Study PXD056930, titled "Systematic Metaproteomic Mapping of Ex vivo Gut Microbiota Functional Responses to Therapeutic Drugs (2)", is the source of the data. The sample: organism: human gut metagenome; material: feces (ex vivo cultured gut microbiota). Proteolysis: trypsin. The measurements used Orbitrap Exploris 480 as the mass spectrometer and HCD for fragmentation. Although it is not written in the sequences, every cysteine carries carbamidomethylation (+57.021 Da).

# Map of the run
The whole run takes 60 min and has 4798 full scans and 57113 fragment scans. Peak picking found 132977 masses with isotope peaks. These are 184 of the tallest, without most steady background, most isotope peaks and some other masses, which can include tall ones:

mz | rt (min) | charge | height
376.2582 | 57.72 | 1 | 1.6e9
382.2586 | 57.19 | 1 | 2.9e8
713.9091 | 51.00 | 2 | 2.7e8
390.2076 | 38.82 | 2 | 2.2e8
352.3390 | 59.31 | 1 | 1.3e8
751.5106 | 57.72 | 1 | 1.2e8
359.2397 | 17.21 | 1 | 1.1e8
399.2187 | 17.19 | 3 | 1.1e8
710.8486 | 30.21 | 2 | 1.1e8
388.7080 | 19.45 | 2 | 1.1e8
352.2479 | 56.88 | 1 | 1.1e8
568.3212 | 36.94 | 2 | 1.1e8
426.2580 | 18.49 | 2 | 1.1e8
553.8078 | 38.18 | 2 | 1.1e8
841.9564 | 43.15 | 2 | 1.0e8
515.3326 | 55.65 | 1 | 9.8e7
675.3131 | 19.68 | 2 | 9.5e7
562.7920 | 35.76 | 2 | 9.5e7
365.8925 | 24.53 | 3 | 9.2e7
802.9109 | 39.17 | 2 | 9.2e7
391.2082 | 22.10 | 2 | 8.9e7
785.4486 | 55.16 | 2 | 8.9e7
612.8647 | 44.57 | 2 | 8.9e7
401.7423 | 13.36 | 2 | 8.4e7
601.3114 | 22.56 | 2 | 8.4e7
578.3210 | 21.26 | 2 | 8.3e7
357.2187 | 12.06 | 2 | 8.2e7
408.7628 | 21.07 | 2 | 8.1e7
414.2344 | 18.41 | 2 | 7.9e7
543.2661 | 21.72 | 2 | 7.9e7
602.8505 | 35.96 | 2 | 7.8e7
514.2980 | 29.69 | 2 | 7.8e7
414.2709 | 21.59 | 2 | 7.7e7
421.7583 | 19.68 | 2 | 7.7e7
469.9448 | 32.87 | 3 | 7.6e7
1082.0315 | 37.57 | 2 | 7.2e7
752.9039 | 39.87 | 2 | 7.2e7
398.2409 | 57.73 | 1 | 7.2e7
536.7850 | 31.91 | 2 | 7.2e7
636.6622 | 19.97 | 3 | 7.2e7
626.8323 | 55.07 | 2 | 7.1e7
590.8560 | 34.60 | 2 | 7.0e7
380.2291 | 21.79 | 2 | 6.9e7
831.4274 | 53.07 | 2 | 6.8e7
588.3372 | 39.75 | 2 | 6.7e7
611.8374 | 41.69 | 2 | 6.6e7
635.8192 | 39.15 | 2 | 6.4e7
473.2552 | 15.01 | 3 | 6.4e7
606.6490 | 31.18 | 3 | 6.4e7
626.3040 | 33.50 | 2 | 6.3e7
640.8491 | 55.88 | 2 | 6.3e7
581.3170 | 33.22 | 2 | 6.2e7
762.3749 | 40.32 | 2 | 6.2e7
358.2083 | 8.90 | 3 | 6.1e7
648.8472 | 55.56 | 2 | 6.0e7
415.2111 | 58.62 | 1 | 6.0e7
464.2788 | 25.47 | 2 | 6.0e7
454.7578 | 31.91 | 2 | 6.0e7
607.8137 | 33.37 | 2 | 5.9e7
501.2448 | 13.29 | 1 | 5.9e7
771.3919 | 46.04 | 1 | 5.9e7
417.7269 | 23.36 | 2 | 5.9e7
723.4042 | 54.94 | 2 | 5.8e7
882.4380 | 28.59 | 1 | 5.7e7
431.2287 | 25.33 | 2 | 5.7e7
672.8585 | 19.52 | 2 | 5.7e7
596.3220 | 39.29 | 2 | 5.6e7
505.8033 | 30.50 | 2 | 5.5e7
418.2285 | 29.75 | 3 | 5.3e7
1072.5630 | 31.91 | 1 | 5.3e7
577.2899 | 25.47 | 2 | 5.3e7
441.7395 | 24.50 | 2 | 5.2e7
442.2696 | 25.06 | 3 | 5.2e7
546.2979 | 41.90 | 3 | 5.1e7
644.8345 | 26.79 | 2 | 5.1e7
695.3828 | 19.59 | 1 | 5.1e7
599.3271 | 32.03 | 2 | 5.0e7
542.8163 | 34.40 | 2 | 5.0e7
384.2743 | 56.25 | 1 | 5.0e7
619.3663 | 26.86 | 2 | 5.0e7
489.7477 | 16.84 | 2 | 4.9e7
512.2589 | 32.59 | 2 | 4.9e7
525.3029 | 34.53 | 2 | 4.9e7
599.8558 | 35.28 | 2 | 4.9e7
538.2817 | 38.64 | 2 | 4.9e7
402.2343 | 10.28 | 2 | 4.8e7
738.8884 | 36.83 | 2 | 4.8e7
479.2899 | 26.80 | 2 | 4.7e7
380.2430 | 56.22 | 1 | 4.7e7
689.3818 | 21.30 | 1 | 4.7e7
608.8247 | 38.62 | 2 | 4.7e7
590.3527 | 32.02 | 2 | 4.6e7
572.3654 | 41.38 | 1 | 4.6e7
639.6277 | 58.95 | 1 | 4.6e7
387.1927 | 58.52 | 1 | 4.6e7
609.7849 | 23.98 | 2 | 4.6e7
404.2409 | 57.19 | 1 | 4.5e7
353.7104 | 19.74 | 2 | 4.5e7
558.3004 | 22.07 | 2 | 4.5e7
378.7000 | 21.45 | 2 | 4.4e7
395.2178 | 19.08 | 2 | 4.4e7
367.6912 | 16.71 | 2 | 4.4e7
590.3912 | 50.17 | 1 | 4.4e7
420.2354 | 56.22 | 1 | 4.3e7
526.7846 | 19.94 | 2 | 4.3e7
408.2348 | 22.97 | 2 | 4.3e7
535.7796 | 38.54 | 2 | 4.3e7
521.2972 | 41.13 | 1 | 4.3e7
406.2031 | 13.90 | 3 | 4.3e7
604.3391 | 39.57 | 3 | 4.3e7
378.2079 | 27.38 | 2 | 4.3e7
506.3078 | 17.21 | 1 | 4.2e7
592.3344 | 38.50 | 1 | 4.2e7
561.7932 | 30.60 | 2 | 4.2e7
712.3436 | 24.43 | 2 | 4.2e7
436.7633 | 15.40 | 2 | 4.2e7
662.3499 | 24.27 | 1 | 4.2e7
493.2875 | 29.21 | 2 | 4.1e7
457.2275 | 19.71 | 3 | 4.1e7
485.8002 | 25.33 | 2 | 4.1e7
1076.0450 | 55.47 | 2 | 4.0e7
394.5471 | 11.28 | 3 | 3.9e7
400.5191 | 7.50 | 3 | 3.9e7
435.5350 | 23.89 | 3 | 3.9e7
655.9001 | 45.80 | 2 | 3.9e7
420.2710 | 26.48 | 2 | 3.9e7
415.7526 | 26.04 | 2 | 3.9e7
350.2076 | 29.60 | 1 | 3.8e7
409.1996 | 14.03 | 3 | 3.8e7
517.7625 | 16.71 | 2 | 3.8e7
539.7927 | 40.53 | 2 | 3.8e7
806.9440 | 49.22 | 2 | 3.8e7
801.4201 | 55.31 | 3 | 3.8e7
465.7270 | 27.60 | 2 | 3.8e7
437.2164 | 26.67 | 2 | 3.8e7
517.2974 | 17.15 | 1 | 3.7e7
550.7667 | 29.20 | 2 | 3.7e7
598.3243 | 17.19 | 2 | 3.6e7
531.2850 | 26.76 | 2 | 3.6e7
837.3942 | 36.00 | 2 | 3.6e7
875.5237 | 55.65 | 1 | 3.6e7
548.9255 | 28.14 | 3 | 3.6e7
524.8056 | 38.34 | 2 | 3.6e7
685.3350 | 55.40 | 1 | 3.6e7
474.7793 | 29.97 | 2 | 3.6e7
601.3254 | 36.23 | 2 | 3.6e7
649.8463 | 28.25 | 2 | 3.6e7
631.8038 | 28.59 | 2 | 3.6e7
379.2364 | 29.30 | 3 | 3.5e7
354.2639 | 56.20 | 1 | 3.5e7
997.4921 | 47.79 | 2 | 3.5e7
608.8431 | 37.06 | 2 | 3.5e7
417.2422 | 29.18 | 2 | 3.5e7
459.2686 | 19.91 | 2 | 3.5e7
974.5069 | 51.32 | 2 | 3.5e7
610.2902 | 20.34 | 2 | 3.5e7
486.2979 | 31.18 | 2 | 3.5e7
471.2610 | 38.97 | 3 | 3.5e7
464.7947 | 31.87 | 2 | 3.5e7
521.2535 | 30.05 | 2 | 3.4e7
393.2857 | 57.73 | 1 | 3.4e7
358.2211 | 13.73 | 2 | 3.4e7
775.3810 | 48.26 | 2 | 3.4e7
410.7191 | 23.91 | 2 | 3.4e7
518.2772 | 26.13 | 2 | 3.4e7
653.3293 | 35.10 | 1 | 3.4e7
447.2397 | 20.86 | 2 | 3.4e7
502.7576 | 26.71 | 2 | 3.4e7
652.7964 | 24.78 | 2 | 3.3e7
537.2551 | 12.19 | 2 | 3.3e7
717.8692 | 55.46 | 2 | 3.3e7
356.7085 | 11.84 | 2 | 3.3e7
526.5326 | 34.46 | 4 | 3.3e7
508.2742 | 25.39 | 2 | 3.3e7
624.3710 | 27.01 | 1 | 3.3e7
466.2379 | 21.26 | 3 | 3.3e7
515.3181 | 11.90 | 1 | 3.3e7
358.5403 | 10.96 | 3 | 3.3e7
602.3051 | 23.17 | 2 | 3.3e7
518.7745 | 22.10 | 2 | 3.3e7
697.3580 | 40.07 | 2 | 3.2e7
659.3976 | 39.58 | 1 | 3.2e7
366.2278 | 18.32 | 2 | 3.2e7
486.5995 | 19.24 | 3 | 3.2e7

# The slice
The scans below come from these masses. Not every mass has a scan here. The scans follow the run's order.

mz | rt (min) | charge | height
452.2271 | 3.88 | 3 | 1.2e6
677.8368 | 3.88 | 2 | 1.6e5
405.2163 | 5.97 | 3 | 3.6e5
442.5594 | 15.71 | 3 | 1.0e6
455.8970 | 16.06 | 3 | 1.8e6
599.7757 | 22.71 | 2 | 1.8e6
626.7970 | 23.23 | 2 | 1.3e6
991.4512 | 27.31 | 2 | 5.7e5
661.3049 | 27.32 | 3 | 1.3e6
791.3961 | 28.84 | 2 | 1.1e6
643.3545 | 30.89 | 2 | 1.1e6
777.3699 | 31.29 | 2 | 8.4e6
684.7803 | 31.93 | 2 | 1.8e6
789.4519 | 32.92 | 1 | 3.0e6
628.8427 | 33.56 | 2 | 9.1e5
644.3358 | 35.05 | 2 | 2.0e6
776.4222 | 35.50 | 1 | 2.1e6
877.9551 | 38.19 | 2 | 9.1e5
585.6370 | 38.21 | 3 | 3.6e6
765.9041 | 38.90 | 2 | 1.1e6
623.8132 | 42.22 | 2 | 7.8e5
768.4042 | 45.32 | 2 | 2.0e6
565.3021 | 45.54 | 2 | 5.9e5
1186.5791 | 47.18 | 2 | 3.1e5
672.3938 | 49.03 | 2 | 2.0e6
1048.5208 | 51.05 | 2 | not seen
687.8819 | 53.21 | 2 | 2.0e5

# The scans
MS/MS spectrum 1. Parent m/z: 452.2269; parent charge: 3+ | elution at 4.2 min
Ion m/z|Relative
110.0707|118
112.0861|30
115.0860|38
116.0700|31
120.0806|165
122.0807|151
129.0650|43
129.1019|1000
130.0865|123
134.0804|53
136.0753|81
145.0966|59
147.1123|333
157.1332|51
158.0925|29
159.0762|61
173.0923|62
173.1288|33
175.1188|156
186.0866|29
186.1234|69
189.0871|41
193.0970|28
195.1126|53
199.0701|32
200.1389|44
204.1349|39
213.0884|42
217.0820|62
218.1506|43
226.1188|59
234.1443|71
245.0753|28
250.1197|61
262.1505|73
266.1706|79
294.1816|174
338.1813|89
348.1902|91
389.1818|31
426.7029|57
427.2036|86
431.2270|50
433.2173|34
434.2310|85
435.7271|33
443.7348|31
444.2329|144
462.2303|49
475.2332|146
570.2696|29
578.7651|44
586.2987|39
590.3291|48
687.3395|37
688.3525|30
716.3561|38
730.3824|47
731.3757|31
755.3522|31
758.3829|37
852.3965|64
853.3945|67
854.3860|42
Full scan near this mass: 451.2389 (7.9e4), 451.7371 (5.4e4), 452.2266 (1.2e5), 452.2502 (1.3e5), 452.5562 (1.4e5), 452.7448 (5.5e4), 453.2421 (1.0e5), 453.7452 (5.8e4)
Peptide matches:
  KNYPPGQHGNSR	near certain, 99%
Peak labels: H immonium = 110.07, R-NH3 immonium = 112.09, Y immonium = 136.08, y(1)-NH3 = 158.09, y(1) = 175.12, b(2)-NH3 = 226.12, y(2) = 262.15, b(3)-NH3 = 389.18, y(8)^2+ = 426.70, y(4) = 433.22, y(9)^2+ = 475.23, y(5) = 570.27, y(7) = 755.35, y(8) = 852.40, y(8) iso1 = 853.39

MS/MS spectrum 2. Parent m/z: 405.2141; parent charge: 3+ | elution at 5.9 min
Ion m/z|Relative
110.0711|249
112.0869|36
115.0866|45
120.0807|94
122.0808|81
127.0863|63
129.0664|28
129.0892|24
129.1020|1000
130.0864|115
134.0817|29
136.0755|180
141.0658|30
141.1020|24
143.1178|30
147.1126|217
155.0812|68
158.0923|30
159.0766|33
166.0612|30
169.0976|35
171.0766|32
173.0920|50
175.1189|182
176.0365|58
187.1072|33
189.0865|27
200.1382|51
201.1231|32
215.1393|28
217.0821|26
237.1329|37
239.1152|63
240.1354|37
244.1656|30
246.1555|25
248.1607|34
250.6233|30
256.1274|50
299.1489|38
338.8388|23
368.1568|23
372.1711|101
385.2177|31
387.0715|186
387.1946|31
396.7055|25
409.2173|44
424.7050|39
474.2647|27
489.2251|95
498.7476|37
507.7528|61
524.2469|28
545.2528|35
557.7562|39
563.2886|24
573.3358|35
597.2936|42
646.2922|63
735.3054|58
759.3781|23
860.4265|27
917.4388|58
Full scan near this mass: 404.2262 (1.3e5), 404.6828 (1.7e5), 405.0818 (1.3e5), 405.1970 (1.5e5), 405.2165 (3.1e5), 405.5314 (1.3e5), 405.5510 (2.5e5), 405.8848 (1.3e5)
Peptide matches:
  AKPGTLTCHTK	near certain, 99%
Peak labels: H immonium = 110.07, y(1)-H2O = 129.10, y(1)-NH3 = 130.09, y(1) = 147.11, b(4)-NH3^2+ = 169.10, b(2) = 200.14, y(2) = 248.16, int. PGT = 256.13, y(9)^3+ = 338.84, y(3) = 385.22, y(9)-H2O^2+ = 498.75, y(9)^2+ = 507.75, y(4) = 545.25, y(10)-NH3^2+ = 563.29, y(5) = 646.29, y(6) = 759.38, y(7) = 860.43, y(8) = 917.44

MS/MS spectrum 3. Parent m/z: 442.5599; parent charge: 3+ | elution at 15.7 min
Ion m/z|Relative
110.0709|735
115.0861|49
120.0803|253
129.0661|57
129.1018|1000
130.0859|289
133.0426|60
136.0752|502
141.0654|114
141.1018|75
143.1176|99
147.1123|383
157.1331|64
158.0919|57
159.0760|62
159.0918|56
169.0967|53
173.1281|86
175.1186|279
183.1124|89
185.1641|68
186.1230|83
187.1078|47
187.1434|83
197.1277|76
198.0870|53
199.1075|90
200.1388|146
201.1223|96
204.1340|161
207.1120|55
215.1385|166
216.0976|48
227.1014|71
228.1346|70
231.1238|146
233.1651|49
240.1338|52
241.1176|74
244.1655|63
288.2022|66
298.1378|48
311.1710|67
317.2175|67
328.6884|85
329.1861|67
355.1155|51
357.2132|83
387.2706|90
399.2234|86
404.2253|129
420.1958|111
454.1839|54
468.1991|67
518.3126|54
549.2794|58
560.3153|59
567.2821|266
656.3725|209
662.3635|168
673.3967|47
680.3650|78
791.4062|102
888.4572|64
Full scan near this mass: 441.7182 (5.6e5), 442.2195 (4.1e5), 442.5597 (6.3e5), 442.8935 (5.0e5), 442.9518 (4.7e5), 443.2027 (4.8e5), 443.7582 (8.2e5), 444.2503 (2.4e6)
Peptide matches: none found

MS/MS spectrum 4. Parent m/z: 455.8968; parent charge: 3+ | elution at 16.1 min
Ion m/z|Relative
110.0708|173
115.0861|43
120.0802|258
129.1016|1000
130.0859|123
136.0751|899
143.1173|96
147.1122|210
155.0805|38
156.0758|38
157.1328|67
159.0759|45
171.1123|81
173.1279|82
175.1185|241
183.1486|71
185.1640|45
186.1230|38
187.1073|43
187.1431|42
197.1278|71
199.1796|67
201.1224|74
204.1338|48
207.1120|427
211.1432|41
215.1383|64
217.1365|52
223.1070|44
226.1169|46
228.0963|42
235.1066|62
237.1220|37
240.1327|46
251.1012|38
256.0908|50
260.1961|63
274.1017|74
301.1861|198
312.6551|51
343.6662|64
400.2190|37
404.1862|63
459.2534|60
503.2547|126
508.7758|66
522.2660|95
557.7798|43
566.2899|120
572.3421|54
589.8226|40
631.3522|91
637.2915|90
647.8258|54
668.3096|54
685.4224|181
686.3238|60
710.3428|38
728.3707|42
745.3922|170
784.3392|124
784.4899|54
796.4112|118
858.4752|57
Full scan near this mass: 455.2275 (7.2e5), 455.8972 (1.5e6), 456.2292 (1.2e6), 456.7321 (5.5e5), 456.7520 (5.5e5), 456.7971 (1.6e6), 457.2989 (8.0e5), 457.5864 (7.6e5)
Peptide matches:
  AYDGTLNKVNDR	near certain, 99%
Peak labels: Y immonium = 136.08, y(1) = 175.12, a(2) = 207.11, b(2) = 235.11, int. DGT-H2O = 256.09, int. DGT = 274.10, y(3) = 404.19, y(4) = 503.25, y(9)^2+ = 508.78, y(10)-NH3^2+ = 557.78, y(10)^2+ = 566.29, y(5) = 631.35, y(11)^2+ = 647.83, y(6)-NH3 = 728.37, y(6) = 745.39, y(7) = 858.48

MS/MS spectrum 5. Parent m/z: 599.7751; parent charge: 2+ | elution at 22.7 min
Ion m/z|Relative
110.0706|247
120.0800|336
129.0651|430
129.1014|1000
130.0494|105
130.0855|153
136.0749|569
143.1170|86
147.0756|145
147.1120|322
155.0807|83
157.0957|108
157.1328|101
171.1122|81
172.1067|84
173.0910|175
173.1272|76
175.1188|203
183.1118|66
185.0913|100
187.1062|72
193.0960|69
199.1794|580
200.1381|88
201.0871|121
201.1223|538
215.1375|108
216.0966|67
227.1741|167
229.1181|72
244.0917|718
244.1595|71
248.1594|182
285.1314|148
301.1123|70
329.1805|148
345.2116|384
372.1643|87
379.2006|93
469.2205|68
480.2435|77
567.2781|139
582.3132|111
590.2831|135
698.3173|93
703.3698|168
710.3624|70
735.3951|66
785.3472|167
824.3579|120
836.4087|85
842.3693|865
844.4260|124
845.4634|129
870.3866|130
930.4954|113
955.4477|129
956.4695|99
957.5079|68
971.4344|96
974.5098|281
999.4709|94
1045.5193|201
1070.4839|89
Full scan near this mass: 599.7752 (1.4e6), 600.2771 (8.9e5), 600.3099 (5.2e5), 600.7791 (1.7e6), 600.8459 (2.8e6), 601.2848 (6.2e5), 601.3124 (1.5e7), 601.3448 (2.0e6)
Peptide matches:
  GADIGSMSTMTK	near certain, 99%
Peak labels: b(2) = 129.07, y(1)-H2O = 129.10, y(1)-NH3 = 130.09, y(1) = 147.11, a(3) = 216.10, b(3) = 244.09, y(2) = 248.16, y(3) = 379.20, y(9)-H2O^2+ = 469.22, y(4) = 480.24, y(5) = 567.28, y(6) = 698.32, y(7) = 785.35, y(8)-H2O = 824.36, y(8) = 842.37, y(9) = 955.45, y(10) = 1070.48

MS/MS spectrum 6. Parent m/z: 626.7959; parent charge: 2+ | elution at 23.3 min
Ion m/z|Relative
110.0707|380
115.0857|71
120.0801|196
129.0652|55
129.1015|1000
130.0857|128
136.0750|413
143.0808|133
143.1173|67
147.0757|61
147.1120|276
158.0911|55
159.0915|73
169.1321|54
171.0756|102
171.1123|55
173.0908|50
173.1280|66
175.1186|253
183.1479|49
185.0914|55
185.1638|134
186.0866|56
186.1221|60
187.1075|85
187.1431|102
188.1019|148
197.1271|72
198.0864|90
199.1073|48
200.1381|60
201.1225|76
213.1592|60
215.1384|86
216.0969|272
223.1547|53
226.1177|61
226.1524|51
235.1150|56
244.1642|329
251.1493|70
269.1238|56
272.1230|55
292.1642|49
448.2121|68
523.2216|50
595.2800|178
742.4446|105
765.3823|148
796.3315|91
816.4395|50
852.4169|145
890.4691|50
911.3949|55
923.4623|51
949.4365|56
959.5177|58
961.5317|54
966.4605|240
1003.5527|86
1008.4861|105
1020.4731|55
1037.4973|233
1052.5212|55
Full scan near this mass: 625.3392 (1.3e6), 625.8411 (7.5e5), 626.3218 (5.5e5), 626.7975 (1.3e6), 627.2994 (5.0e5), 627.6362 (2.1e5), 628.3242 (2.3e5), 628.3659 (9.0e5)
Peptide matches:
  NTANSGIFSADR	near certain, 99%
Peak labels: F immonium = 120.08, y(1)-NH3 = 158.09, y(1) = 175.12, a(2) = 188.10, b(2)-H2O = 198.09, b(2) = 216.10, b(3)-H2O = 269.12, y(4) = 448.21, y(5) = 595.28, y(7) = 765.38, y(8) = 852.42, y(9)-NH3 = 949.44, y(9) = 966.46, y(10)-NH3 = 1020.47, y(10) = 1037.50

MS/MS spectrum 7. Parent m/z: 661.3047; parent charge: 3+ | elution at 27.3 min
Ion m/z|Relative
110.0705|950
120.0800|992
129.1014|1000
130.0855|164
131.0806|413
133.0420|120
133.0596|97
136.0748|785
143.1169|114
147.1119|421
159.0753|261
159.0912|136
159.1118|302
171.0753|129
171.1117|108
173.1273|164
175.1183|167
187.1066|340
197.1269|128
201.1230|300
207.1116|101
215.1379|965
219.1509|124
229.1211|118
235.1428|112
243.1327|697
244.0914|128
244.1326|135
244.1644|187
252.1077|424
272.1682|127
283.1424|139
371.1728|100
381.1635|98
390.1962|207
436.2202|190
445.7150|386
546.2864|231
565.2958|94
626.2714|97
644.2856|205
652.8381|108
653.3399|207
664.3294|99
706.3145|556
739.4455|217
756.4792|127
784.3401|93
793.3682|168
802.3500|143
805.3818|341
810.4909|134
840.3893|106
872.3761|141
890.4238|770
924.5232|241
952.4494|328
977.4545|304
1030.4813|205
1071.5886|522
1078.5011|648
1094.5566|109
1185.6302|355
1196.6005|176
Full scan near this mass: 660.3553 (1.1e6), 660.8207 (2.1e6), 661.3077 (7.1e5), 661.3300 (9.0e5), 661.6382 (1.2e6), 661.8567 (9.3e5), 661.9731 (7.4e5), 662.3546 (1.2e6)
Peptide matches:
  SAPSKDDTPMFVCGVNEK	very likely, 90%
Peak labels: F immonium = 120.08, y(1)-H2O = 129.10, y(1)-NH3 = 130.09, a(2) = 131.08, C(cam) immonium = 133.04, y(1) = 147.11, b(2) = 159.08, y(3) = 390.20, y(5) = 546.29, int. PSKDDT = 644.29, y(6) = 706.31, b(8)-H2O = 784.34, b(8) = 802.35, y(7) = 805.38, y(8) = 952.45

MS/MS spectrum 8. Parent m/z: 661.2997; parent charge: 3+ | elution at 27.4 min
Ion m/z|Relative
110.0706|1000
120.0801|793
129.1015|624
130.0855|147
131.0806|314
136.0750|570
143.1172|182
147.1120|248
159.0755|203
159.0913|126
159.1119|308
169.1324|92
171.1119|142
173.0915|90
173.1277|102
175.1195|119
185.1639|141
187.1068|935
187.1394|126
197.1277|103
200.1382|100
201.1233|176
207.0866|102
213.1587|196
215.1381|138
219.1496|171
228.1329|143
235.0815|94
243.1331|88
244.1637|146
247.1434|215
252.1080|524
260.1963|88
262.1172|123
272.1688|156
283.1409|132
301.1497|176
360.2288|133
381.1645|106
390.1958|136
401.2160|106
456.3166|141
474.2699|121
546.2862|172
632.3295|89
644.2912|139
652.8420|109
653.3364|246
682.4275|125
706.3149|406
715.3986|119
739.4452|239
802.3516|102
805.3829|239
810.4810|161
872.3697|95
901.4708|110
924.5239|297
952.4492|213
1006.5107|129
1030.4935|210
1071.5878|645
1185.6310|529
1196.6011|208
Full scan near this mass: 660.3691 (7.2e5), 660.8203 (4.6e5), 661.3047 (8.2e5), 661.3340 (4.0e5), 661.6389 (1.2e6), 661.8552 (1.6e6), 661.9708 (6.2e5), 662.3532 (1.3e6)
The same precursor as scan 7 and at about the same time. Shared peaks include that scan's b(2), b(8), y(1), y(3), y(5), y(6), y(7) and y(8).
Peptide matches:
  SAPSKDDTPMFVCGVNEK	very likely, 90%
Peak labels: F immonium = 120.08, y(1)-H2O = 129.10, y(1)-NH3 = 130.09, a(2) = 131.08, y(1) = 147.11, b(2) = 159.08, a(3) = 228.13, y(3) = 390.20, y(5) = 546.29, y(6) = 706.31, b(8) = 802.35, y(7) = 805.38, y(8) = 952.45

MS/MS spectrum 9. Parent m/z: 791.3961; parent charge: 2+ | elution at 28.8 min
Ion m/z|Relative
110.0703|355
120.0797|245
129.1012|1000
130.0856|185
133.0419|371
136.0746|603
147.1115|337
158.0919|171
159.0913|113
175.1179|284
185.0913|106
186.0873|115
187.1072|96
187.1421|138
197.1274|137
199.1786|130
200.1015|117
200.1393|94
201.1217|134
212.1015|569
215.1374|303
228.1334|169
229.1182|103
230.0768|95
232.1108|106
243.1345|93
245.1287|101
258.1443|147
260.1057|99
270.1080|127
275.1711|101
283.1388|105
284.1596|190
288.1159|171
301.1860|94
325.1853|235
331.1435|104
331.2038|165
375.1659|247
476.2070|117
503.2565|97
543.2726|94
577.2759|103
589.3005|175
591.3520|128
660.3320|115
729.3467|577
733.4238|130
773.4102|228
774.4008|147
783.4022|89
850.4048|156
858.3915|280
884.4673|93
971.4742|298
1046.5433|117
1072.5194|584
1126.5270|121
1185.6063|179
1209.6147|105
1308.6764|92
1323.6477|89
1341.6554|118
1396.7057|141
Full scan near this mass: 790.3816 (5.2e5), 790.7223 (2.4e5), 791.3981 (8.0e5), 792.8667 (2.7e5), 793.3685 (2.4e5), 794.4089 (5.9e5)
Peptide matches:
  NAPNITLEPEGDGVR	near certain, 99%
Peak labels: a(2) = 158.09, y(1) = 175.12, b(2) = 186.09, int. GDG = 230.08, b(3) = 283.14, int. PNI = 325.19, y(3) = 331.20, y(5) = 503.26, y(7) = 729.35, y(8) = 858.39, y(9) = 971.47, y(10) = 1072.52, y(11) = 1185.61, y(13) = 1396.71

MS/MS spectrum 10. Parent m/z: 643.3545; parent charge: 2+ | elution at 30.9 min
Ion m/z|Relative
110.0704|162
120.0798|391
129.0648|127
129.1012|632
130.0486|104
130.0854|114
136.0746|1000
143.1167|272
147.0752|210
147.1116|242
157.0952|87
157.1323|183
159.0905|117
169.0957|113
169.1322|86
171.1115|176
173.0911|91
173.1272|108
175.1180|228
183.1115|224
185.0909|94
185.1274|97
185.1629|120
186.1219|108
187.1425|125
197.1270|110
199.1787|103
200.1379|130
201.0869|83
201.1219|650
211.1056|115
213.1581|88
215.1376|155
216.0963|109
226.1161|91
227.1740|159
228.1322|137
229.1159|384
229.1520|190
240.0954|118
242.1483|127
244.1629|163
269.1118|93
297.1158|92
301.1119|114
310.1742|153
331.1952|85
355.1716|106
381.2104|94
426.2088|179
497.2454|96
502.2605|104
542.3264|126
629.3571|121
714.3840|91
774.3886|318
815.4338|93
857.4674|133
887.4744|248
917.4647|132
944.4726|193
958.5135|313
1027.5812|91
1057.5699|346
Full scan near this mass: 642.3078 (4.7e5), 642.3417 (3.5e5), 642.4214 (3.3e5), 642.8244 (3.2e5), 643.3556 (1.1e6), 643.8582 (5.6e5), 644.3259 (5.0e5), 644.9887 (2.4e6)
Peptide matches:
  EVVAINDLTSPK	near certain, 99%
Peak labels: y(1)-H2O = 129.10, y(1)-NH3 = 130.09, y(1) = 147.11, a(2) = 201.12, b(2)-H2O = 211.11, b(2) = 229.12, y(2) = 244.16, b(3)-H2O = 310.17, y(3) = 331.20, b(4)-H2O = 381.21, y(7) = 774.39, y(8) = 887.47, y(9) = 958.51, y(10) = 1057.57

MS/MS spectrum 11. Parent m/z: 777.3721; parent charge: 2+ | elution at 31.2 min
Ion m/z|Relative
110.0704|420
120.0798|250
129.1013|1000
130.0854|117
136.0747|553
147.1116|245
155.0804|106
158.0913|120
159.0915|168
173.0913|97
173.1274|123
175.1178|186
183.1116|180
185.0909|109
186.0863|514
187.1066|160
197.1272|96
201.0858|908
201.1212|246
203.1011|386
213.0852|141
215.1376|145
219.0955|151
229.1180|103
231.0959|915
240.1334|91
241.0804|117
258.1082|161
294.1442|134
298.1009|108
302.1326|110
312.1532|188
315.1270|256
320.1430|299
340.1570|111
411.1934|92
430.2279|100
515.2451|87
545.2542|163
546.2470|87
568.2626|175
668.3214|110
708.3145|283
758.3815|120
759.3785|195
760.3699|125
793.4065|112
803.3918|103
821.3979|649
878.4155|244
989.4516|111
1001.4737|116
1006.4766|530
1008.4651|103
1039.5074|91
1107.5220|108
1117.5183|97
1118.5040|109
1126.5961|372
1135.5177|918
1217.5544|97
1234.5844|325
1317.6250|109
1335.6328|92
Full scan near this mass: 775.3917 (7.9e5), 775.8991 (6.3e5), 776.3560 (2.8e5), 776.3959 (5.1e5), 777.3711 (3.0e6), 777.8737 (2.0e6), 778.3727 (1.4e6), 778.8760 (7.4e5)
Peptide matches:
  KTAEDYLGQEVTEA	near certain, 99%
Peak labels: Y immonium = 136.07, int. TA-H2O = 155.08, int. GQ-CO = 158.09, int. TA = 173.09, int. VT-CO = 173.13, int. VT-H2O = 183.11, int. GQ = 186.09, y(2)-H2O = 201.09, int. VT = 201.12, int. TE-CO = 203.10, int. TE-H2O = 213.09, y(2) = 219.10, int. EV = 229.12, int. TE = 231.10, int. QE = 258.11, y(3)-H2O = 302.13, int. GQE = 315.13, y(3) = 320.14, b(4) = 430.23, b(5) = 545.25, b(10)^2+ = 568.26, b(12)^2+ = 668.32, b(6) = 708.31, a(7) = 793.41, b(7)-H2O = 803.39, b(7) = 821.40, b(8) = 878.42, b(9)-NH3 = 989.45, b(9) = 1006.48, a(10) = 1107.52, b(10) = 1135.52, b(11)-NH3 = 1217.55, b(11) = 1234.58, b(12)-H2O = 1317.63, b(12) = 1335.63

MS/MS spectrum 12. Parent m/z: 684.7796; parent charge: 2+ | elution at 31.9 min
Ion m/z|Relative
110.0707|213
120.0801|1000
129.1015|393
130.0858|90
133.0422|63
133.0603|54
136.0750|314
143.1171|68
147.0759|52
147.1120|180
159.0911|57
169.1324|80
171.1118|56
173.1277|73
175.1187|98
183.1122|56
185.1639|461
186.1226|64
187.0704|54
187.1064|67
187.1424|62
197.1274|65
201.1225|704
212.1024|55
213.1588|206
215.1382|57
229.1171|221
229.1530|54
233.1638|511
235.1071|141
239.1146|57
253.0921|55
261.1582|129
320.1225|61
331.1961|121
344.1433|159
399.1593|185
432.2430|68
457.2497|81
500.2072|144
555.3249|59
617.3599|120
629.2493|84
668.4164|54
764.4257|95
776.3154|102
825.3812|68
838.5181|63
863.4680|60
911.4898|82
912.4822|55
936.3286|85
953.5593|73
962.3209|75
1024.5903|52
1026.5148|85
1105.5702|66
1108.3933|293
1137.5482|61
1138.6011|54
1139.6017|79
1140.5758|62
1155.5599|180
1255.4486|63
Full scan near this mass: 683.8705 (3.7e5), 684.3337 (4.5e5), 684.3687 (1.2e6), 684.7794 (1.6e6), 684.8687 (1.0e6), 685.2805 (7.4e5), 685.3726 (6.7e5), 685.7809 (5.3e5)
Peptide matches:
  LFGDCFETHDQ	very likely, 95%
Peak labels: H immonium = 110.07, F immonium = 120.08, C(cam) immonium = 133.04, y(1) = 147.08, a(2) = 233.16, b(2) = 261.16, int. FGD = 320.12, y(3) = 399.16, y(4) = 500.21, y(5) = 629.25, y(6) = 776.32, y(9) = 1108.39

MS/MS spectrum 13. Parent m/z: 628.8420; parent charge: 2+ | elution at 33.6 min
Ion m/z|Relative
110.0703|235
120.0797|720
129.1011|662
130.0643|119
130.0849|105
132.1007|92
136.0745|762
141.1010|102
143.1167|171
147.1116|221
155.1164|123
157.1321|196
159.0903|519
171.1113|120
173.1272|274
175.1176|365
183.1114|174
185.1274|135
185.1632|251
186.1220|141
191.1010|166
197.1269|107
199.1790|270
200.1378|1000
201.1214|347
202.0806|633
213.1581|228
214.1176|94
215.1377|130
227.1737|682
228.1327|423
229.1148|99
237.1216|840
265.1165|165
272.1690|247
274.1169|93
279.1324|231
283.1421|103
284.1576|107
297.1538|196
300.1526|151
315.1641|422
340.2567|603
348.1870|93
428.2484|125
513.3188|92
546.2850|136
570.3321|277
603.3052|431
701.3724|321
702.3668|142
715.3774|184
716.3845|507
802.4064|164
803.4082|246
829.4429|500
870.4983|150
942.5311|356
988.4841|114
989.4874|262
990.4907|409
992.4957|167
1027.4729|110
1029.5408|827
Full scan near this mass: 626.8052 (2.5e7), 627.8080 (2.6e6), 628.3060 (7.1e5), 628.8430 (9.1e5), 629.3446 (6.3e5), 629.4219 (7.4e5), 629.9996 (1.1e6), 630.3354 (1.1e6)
Peptide matches:
  NISLQMGPQIR	near certain, 99%
Peak labels: y(1) = 175.12, a(2) = 200.14, b(2) = 228.13, b(3)-H2O = 297.15, b(3) = 315.16, b(4) = 428.25, y(5) = 570.33, y(6) = 701.37, y(9) = 1029.54

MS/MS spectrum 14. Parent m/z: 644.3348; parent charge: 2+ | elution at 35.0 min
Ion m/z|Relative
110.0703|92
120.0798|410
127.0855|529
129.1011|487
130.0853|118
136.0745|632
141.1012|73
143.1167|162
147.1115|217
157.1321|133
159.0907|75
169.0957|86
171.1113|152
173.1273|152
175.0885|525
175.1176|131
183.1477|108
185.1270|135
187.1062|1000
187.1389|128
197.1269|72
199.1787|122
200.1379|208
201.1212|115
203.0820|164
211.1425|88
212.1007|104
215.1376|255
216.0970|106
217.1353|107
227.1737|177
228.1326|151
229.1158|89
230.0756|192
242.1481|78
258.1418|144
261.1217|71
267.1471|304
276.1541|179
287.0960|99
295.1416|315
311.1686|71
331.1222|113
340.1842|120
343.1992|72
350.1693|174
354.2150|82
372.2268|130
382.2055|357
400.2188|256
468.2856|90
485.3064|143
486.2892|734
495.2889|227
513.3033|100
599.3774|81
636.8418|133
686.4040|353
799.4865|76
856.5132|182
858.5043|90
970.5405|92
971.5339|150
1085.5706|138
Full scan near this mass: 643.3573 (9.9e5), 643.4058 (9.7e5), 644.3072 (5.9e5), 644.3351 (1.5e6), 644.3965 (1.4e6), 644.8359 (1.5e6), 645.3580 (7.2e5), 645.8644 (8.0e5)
Peptide matches:
  AMNDGISLPIEK	near certain, 99%
Peak labels: y(1)-H2O = 129.10, y(1)-NH3 = 130.09, y(1) = 147.11, a(2) = 175.09, b(2) = 203.08, y(2)-H2O = 258.14, y(2) = 276.15, int. NDG = 287.10, int. PIE = 340.18, y(4)-H2O = 468.29, y(4) = 486.29, y(5) = 599.38, y(6) = 686.40, y(7) = 799.49, y(8) = 856.51, y(9) = 971.53, y(10) = 1085.57

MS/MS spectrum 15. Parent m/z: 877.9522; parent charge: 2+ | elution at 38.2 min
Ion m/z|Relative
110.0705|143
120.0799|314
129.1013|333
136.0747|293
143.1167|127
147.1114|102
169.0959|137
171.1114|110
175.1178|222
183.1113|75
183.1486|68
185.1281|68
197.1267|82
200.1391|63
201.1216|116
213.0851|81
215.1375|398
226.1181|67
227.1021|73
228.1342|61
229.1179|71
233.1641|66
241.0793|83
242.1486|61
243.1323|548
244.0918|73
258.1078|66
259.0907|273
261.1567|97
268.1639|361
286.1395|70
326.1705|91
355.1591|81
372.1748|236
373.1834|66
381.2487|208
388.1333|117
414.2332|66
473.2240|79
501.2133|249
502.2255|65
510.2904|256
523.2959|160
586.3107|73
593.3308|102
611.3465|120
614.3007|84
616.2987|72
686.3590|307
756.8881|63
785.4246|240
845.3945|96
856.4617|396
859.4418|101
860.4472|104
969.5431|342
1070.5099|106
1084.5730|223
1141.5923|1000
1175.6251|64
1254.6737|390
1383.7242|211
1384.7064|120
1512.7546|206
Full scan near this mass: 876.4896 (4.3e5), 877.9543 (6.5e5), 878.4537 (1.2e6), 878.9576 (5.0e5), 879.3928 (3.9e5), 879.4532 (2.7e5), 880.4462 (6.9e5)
Peptide matches:
  IEEELGDLAVYGYKR	near certain, 99%
Peak labels: Y immonium = 136.07, int. LG-CO = 143.12, int. LG = 171.11, y(1) = 175.12, int. LA = 185.13, int. DL-CO = 201.12, a(2) = 215.14, int. DL = 229.12, int. EE-H2O = 241.08, b(2) = 243.13, int. EE = 259.09, int. LGD = 286.14, b(3) = 372.17, int. EEE = 388.13, a(4) = 473.22, b(4) = 501.21, y(4) = 523.30, b(5) = 614.30, y(5) = 686.36, y(13)^2+ = 756.89, y(6) = 785.42, y(7) = 856.46, y(8) = 969.54, y(9) = 1084.57, y(10) = 1141.59, y(11) = 1254.67, y(12) = 1383.72, y(13) = 1512.75

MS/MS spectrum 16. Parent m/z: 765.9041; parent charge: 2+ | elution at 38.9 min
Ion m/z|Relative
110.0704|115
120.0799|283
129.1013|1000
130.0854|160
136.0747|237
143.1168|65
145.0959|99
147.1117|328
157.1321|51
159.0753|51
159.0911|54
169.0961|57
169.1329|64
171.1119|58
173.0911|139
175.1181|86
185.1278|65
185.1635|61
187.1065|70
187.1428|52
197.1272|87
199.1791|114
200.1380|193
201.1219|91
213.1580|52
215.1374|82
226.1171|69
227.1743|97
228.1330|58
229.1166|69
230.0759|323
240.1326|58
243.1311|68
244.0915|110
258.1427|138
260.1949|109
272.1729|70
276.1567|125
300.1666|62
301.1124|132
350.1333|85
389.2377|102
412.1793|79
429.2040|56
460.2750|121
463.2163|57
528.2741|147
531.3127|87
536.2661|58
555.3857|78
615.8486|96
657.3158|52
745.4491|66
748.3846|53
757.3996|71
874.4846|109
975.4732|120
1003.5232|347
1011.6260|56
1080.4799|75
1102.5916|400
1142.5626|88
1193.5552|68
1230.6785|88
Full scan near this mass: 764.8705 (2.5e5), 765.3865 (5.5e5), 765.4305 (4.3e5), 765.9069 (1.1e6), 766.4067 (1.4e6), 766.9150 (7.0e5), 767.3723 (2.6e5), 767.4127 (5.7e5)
Peptide matches:
  DNAKVEETLAALEK	near certain, 99%
Peak labels: y(1)-H2O = 129.10, y(1)-NH3 = 130.09, y(1) = 147.11, int. LA-CO = 157.13, int. LA = 185.13, int. TL-CO = 187.14, int. TL-H2O = 197.13, int. AK = 200.14, int. VE-CO = 201.12, int. TL = 215.14, int. VE = 229.12, b(2) = 230.08, int. LE = 243.13, y(2)-H2O = 258.14, y(2) = 276.16, b(3) = 301.11, y(3) = 389.24, b(4)-NH3 = 412.18, b(4) = 429.20, y(4) = 460.28, b(5) = 528.27, y(5) = 531.31, b(10)^2+ = 536.27, y(11)^2+ = 615.85, b(6) = 657.32, y(7) = 745.45, y(8) = 874.48, y(9) = 1003.52, y(10) = 1102.59, b(11) = 1142.56, y(11) = 1230.68

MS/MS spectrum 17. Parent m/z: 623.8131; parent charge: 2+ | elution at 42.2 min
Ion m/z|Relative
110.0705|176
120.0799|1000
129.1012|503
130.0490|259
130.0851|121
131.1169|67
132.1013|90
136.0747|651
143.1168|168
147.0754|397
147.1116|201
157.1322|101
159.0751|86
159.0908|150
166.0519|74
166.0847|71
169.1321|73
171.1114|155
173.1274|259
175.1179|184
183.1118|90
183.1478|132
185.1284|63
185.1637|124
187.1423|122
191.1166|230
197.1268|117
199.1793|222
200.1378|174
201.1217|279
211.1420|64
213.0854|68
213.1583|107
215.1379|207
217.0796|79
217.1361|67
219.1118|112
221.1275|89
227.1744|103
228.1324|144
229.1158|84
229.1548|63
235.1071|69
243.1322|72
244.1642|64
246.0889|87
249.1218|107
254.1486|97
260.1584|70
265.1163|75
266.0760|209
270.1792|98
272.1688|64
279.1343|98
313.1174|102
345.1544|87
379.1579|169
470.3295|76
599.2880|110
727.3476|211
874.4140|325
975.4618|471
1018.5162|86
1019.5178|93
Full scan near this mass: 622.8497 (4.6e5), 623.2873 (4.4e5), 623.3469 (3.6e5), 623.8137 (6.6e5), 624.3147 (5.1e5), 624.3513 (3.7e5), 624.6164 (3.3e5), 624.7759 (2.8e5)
Peptide matches:
  ASITFQNYFR	near certain, 99%
Peak labels: F immonium = 120.08, Y immonium = 136.07, b(2) = 159.08, y(1) = 175.12, a(3) = 244.16, b(3)-H2O = 254.15, y(4) = 599.29, y(5) = 727.35, y(6) = 874.41, y(7) = 975.46

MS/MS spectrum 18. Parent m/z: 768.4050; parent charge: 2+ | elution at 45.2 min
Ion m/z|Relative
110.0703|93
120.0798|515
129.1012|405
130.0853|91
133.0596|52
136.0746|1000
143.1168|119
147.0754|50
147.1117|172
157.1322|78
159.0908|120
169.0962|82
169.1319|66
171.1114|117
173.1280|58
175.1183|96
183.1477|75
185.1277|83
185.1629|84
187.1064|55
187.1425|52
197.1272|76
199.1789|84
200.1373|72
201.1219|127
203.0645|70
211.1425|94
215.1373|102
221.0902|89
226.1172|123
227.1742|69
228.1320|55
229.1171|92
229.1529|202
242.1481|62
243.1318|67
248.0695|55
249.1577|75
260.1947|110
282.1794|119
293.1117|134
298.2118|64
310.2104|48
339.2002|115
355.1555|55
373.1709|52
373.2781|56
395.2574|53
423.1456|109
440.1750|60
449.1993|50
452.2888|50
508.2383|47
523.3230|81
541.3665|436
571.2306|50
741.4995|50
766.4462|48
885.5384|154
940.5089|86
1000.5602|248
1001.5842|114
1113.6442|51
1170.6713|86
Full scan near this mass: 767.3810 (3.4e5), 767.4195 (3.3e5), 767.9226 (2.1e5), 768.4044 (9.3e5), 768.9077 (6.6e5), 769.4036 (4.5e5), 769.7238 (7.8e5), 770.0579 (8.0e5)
Peptide matches:
  SDYGLDGSSIPALLK	near certain, 99%
Peak labels: y(1)-H2O = 129.10, y(1)-NH3 = 130.09, Y immonium = 136.07, y(1) = 147.11, b(2) = 203.06, y(2) = 260.19, int. IPA = 282.18, int. ALL = 298.21, int. LDGS = 373.17, y(3) = 373.28, b(4) = 423.15, int. DYGL = 449.20, y(5) = 541.37, y(9) = 885.54, y(10) = 1000.56, y(11) = 1113.64, y(12) = 1170.67

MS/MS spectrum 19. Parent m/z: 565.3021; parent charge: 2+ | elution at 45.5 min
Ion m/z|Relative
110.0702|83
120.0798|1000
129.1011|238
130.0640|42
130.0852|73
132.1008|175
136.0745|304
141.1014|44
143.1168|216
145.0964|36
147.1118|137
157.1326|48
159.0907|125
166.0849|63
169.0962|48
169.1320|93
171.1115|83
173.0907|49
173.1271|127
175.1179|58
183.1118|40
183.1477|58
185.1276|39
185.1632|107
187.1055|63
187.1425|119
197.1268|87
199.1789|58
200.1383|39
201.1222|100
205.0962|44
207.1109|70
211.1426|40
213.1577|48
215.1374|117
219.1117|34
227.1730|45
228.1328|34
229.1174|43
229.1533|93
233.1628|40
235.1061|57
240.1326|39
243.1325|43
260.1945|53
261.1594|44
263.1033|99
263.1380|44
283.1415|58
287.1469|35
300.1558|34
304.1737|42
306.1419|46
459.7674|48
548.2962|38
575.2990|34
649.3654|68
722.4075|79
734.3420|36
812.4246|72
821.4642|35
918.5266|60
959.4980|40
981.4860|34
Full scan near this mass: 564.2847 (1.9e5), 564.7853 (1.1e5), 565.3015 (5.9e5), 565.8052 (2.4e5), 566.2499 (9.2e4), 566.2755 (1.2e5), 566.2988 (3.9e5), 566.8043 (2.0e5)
Peptide matches:
  GLFYNAGFLK	likely, 70%
Peak labels: F immonium = 120.08, y(1)-H2O = 129.10, y(1)-NH3 = 130.09, Y immonium = 136.07, a(2) = 143.12, y(1) = 147.11, b(2) = 171.11, y(2) = 260.19, y(6) = 649.37, y(7) = 812.42, y(8) = 959.50

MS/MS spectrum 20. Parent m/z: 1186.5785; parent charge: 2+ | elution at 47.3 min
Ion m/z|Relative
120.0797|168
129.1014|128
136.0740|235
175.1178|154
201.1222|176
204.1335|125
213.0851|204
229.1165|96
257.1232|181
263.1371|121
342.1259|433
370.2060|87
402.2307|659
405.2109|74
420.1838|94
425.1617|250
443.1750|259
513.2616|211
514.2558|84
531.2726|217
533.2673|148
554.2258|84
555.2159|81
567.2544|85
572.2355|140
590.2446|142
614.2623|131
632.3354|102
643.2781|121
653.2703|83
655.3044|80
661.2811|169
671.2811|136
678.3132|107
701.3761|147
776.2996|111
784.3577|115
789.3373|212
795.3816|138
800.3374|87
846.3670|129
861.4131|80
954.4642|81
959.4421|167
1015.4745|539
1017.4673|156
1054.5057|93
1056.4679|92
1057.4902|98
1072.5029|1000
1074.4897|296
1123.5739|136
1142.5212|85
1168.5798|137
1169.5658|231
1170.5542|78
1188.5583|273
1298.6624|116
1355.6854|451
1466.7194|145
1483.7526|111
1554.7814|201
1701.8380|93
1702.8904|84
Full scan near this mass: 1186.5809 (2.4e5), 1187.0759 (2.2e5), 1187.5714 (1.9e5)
Peptide matches:
  DIPDETFAQGILGPGCGIEPTGK	near certain, 99%
Peak labels: F immonium = 120.08, y(1)-H2O = 129.10, a(2) = 201.12, y(2) = 204.13, int. PD = 213.09, b(2) = 229.12, int. AQG = 257.12, int. PDE = 342.13, int. AQGI = 370.21, y(4) = 402.23, int. PDET = 443.18, y(5)-H2O = 513.26, y(5)-NH3 = 514.26, y(5) = 531.27, int. PDETF = 590.24, b(6)-H2O = 653.27, int. PDETFA = 661.28, b(6) = 671.28, y(7) = 701.38, b(7)-H2O = 800.34, y(8) = 861.41, y(10) = 1015.47, y(11)-H2O = 1054.51, b(10)-H2O = 1056.47, y(11) = 1072.50, y(13) = 1298.66, y(14) = 1355.69, y(15)-NH3 = 1466.72, y(15) = 1483.75, y(16) = 1554.78, y(17) = 1701.84

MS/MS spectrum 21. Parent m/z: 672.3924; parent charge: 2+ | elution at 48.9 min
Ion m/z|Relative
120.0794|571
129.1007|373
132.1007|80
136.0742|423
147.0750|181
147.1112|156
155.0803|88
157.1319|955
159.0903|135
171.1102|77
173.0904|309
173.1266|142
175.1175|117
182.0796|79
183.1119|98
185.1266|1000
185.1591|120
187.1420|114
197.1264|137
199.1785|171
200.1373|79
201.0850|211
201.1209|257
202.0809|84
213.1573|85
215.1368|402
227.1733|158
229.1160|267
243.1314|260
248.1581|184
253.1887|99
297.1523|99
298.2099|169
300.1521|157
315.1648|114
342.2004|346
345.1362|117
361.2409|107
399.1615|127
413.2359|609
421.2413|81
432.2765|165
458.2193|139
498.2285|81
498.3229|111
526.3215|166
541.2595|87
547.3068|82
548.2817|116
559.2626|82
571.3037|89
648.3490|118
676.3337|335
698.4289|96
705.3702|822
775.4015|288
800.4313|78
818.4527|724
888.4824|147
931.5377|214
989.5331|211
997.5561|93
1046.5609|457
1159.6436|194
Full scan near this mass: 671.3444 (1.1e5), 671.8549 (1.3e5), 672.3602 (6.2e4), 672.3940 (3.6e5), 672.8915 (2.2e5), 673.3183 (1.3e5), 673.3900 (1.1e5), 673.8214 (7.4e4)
Peptide matches:
  ALLDIIGTDALTK	near certain, 99%
Peak labels: y(1)-H2O = 129.10, y(1) = 147.11, a(2) = 157.13, int. IG = 171.11, b(2) = 185.13, int. LT-CO = 187.14, int. LT-H2O = 197.13, int. LL-CO = 199.18, int. LD-CO = 201.12, int. LT = 215.14, int. LL = 227.17, int. LD = 229.12, y(2) = 248.16, b(3) = 298.21, int. DAL = 300.15, int. LLD = 342.20, int. GTDA = 345.14, y(3) = 361.24, b(4) = 413.24, y(4) = 432.28, a(5) = 498.32, b(5) = 526.32, y(5) = 547.31, y(6) = 648.35, y(7) = 705.37, y(8) = 818.45, y(9) = 931.54, y(10) = 1046.56, y(11) = 1159.64

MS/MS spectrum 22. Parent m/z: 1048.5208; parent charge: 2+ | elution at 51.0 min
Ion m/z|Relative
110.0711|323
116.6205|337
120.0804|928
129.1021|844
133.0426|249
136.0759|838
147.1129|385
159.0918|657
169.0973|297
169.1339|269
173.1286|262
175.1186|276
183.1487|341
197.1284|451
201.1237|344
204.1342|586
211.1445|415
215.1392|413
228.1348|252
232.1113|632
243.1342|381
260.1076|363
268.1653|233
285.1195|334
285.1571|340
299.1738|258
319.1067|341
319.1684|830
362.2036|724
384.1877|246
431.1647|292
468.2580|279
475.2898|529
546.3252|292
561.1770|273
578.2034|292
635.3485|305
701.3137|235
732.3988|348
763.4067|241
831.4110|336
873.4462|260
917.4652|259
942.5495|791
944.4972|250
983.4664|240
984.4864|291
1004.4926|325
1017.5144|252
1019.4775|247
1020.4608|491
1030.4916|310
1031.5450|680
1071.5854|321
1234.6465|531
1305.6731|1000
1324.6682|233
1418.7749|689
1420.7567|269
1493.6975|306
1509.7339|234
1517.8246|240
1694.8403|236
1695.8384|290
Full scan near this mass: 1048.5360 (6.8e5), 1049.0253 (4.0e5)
Peptide matches:
  GGSTVALDAN[Deamidated]FDAIQNFAVGK	likely, 65%
Peak labels: F immonium = 120.08, y(1)-H2O = 129.10, y(1) = 147.11, y(2) = 204.13, b(4)-H2O = 285.12, b(5)-H2O = 384.19, y(6) = 635.35, y(7) = 763.41, y(12) = 1324.67, y(14)-NH3 = 1493.70, y(16) = 1694.84, y(16) iso1 = 1695.84

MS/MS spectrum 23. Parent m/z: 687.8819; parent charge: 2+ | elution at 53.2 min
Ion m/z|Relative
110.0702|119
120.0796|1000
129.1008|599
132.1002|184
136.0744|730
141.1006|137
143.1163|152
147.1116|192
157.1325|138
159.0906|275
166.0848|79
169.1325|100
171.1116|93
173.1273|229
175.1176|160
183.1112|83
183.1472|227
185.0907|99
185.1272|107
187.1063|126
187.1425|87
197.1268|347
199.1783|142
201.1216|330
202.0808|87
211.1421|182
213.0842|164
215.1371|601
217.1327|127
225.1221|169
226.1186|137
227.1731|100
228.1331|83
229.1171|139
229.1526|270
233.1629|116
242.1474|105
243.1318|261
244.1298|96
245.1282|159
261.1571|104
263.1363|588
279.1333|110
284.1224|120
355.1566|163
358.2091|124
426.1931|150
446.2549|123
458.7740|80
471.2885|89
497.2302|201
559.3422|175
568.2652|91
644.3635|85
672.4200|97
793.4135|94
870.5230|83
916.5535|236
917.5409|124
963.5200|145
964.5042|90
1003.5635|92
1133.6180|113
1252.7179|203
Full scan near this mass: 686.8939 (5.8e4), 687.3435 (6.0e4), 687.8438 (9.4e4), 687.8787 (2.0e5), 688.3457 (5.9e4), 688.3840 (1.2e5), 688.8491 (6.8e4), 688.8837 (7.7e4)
Peptide matches:
  ELESPFILLADK	near certain, 99%
Peak labels: F immonium = 120.08, y(1)-H2O = 129.10, y(1) = 147.11, a(2) = 215.14, b(2)-H2O = 225.12, b(2) = 243.13, y(2)-H2O = 244.13, int. PFI = 358.21, y(4) = 446.25, y(8)^2+ = 458.77, int. PFIL = 471.29, y(5) = 559.34, y(6) = 672.42, y(8) = 916.55, y(9) = 1003.56

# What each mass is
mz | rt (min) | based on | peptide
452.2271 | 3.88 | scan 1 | KNYPPGQHGNSR
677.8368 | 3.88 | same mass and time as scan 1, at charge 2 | KNYPPGQHGNSR
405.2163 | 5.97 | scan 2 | AKPGTLTCHTK
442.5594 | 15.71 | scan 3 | unassigned
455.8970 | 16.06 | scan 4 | AYDGTLNKVNDR
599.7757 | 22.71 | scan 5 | GADIGSMSTMTK
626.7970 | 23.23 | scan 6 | NTANSGIFSADR
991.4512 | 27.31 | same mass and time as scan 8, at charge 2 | SAPSKDDTPMFVCGVNEK
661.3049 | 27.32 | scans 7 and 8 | SAPSKDDTPMFVCGVNEK
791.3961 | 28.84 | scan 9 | NAPNITLEPEGDGVR
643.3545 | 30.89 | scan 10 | EVVAINDLTSPK
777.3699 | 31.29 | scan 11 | KTAEDYLGQEVTEA
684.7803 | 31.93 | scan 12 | LFGDCFETHDQ
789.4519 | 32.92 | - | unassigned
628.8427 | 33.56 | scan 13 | NISLQMGPQIR
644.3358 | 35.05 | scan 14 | AMNDGISLPIEK
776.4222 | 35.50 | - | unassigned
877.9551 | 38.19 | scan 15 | IEEELGDLAVYGYKR
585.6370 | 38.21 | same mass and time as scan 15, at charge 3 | IEEELGDLAVYGYKR
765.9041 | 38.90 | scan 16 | DNAKVEETLAALEK
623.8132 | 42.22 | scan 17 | ASITFQNYFR
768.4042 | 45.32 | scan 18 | SDYGLDGSSIPALLK
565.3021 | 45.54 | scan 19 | GLFYNAGFLK (uncertain)
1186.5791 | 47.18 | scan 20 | DIPDETFAQGILGPGCGIEPTGK
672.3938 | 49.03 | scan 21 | ALLDIIGTDALTK
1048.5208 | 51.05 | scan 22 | GGSTVALDAN[Deamidated]FDAIQNFAVGK (uncertain)
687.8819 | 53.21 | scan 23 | ELESPFILLADK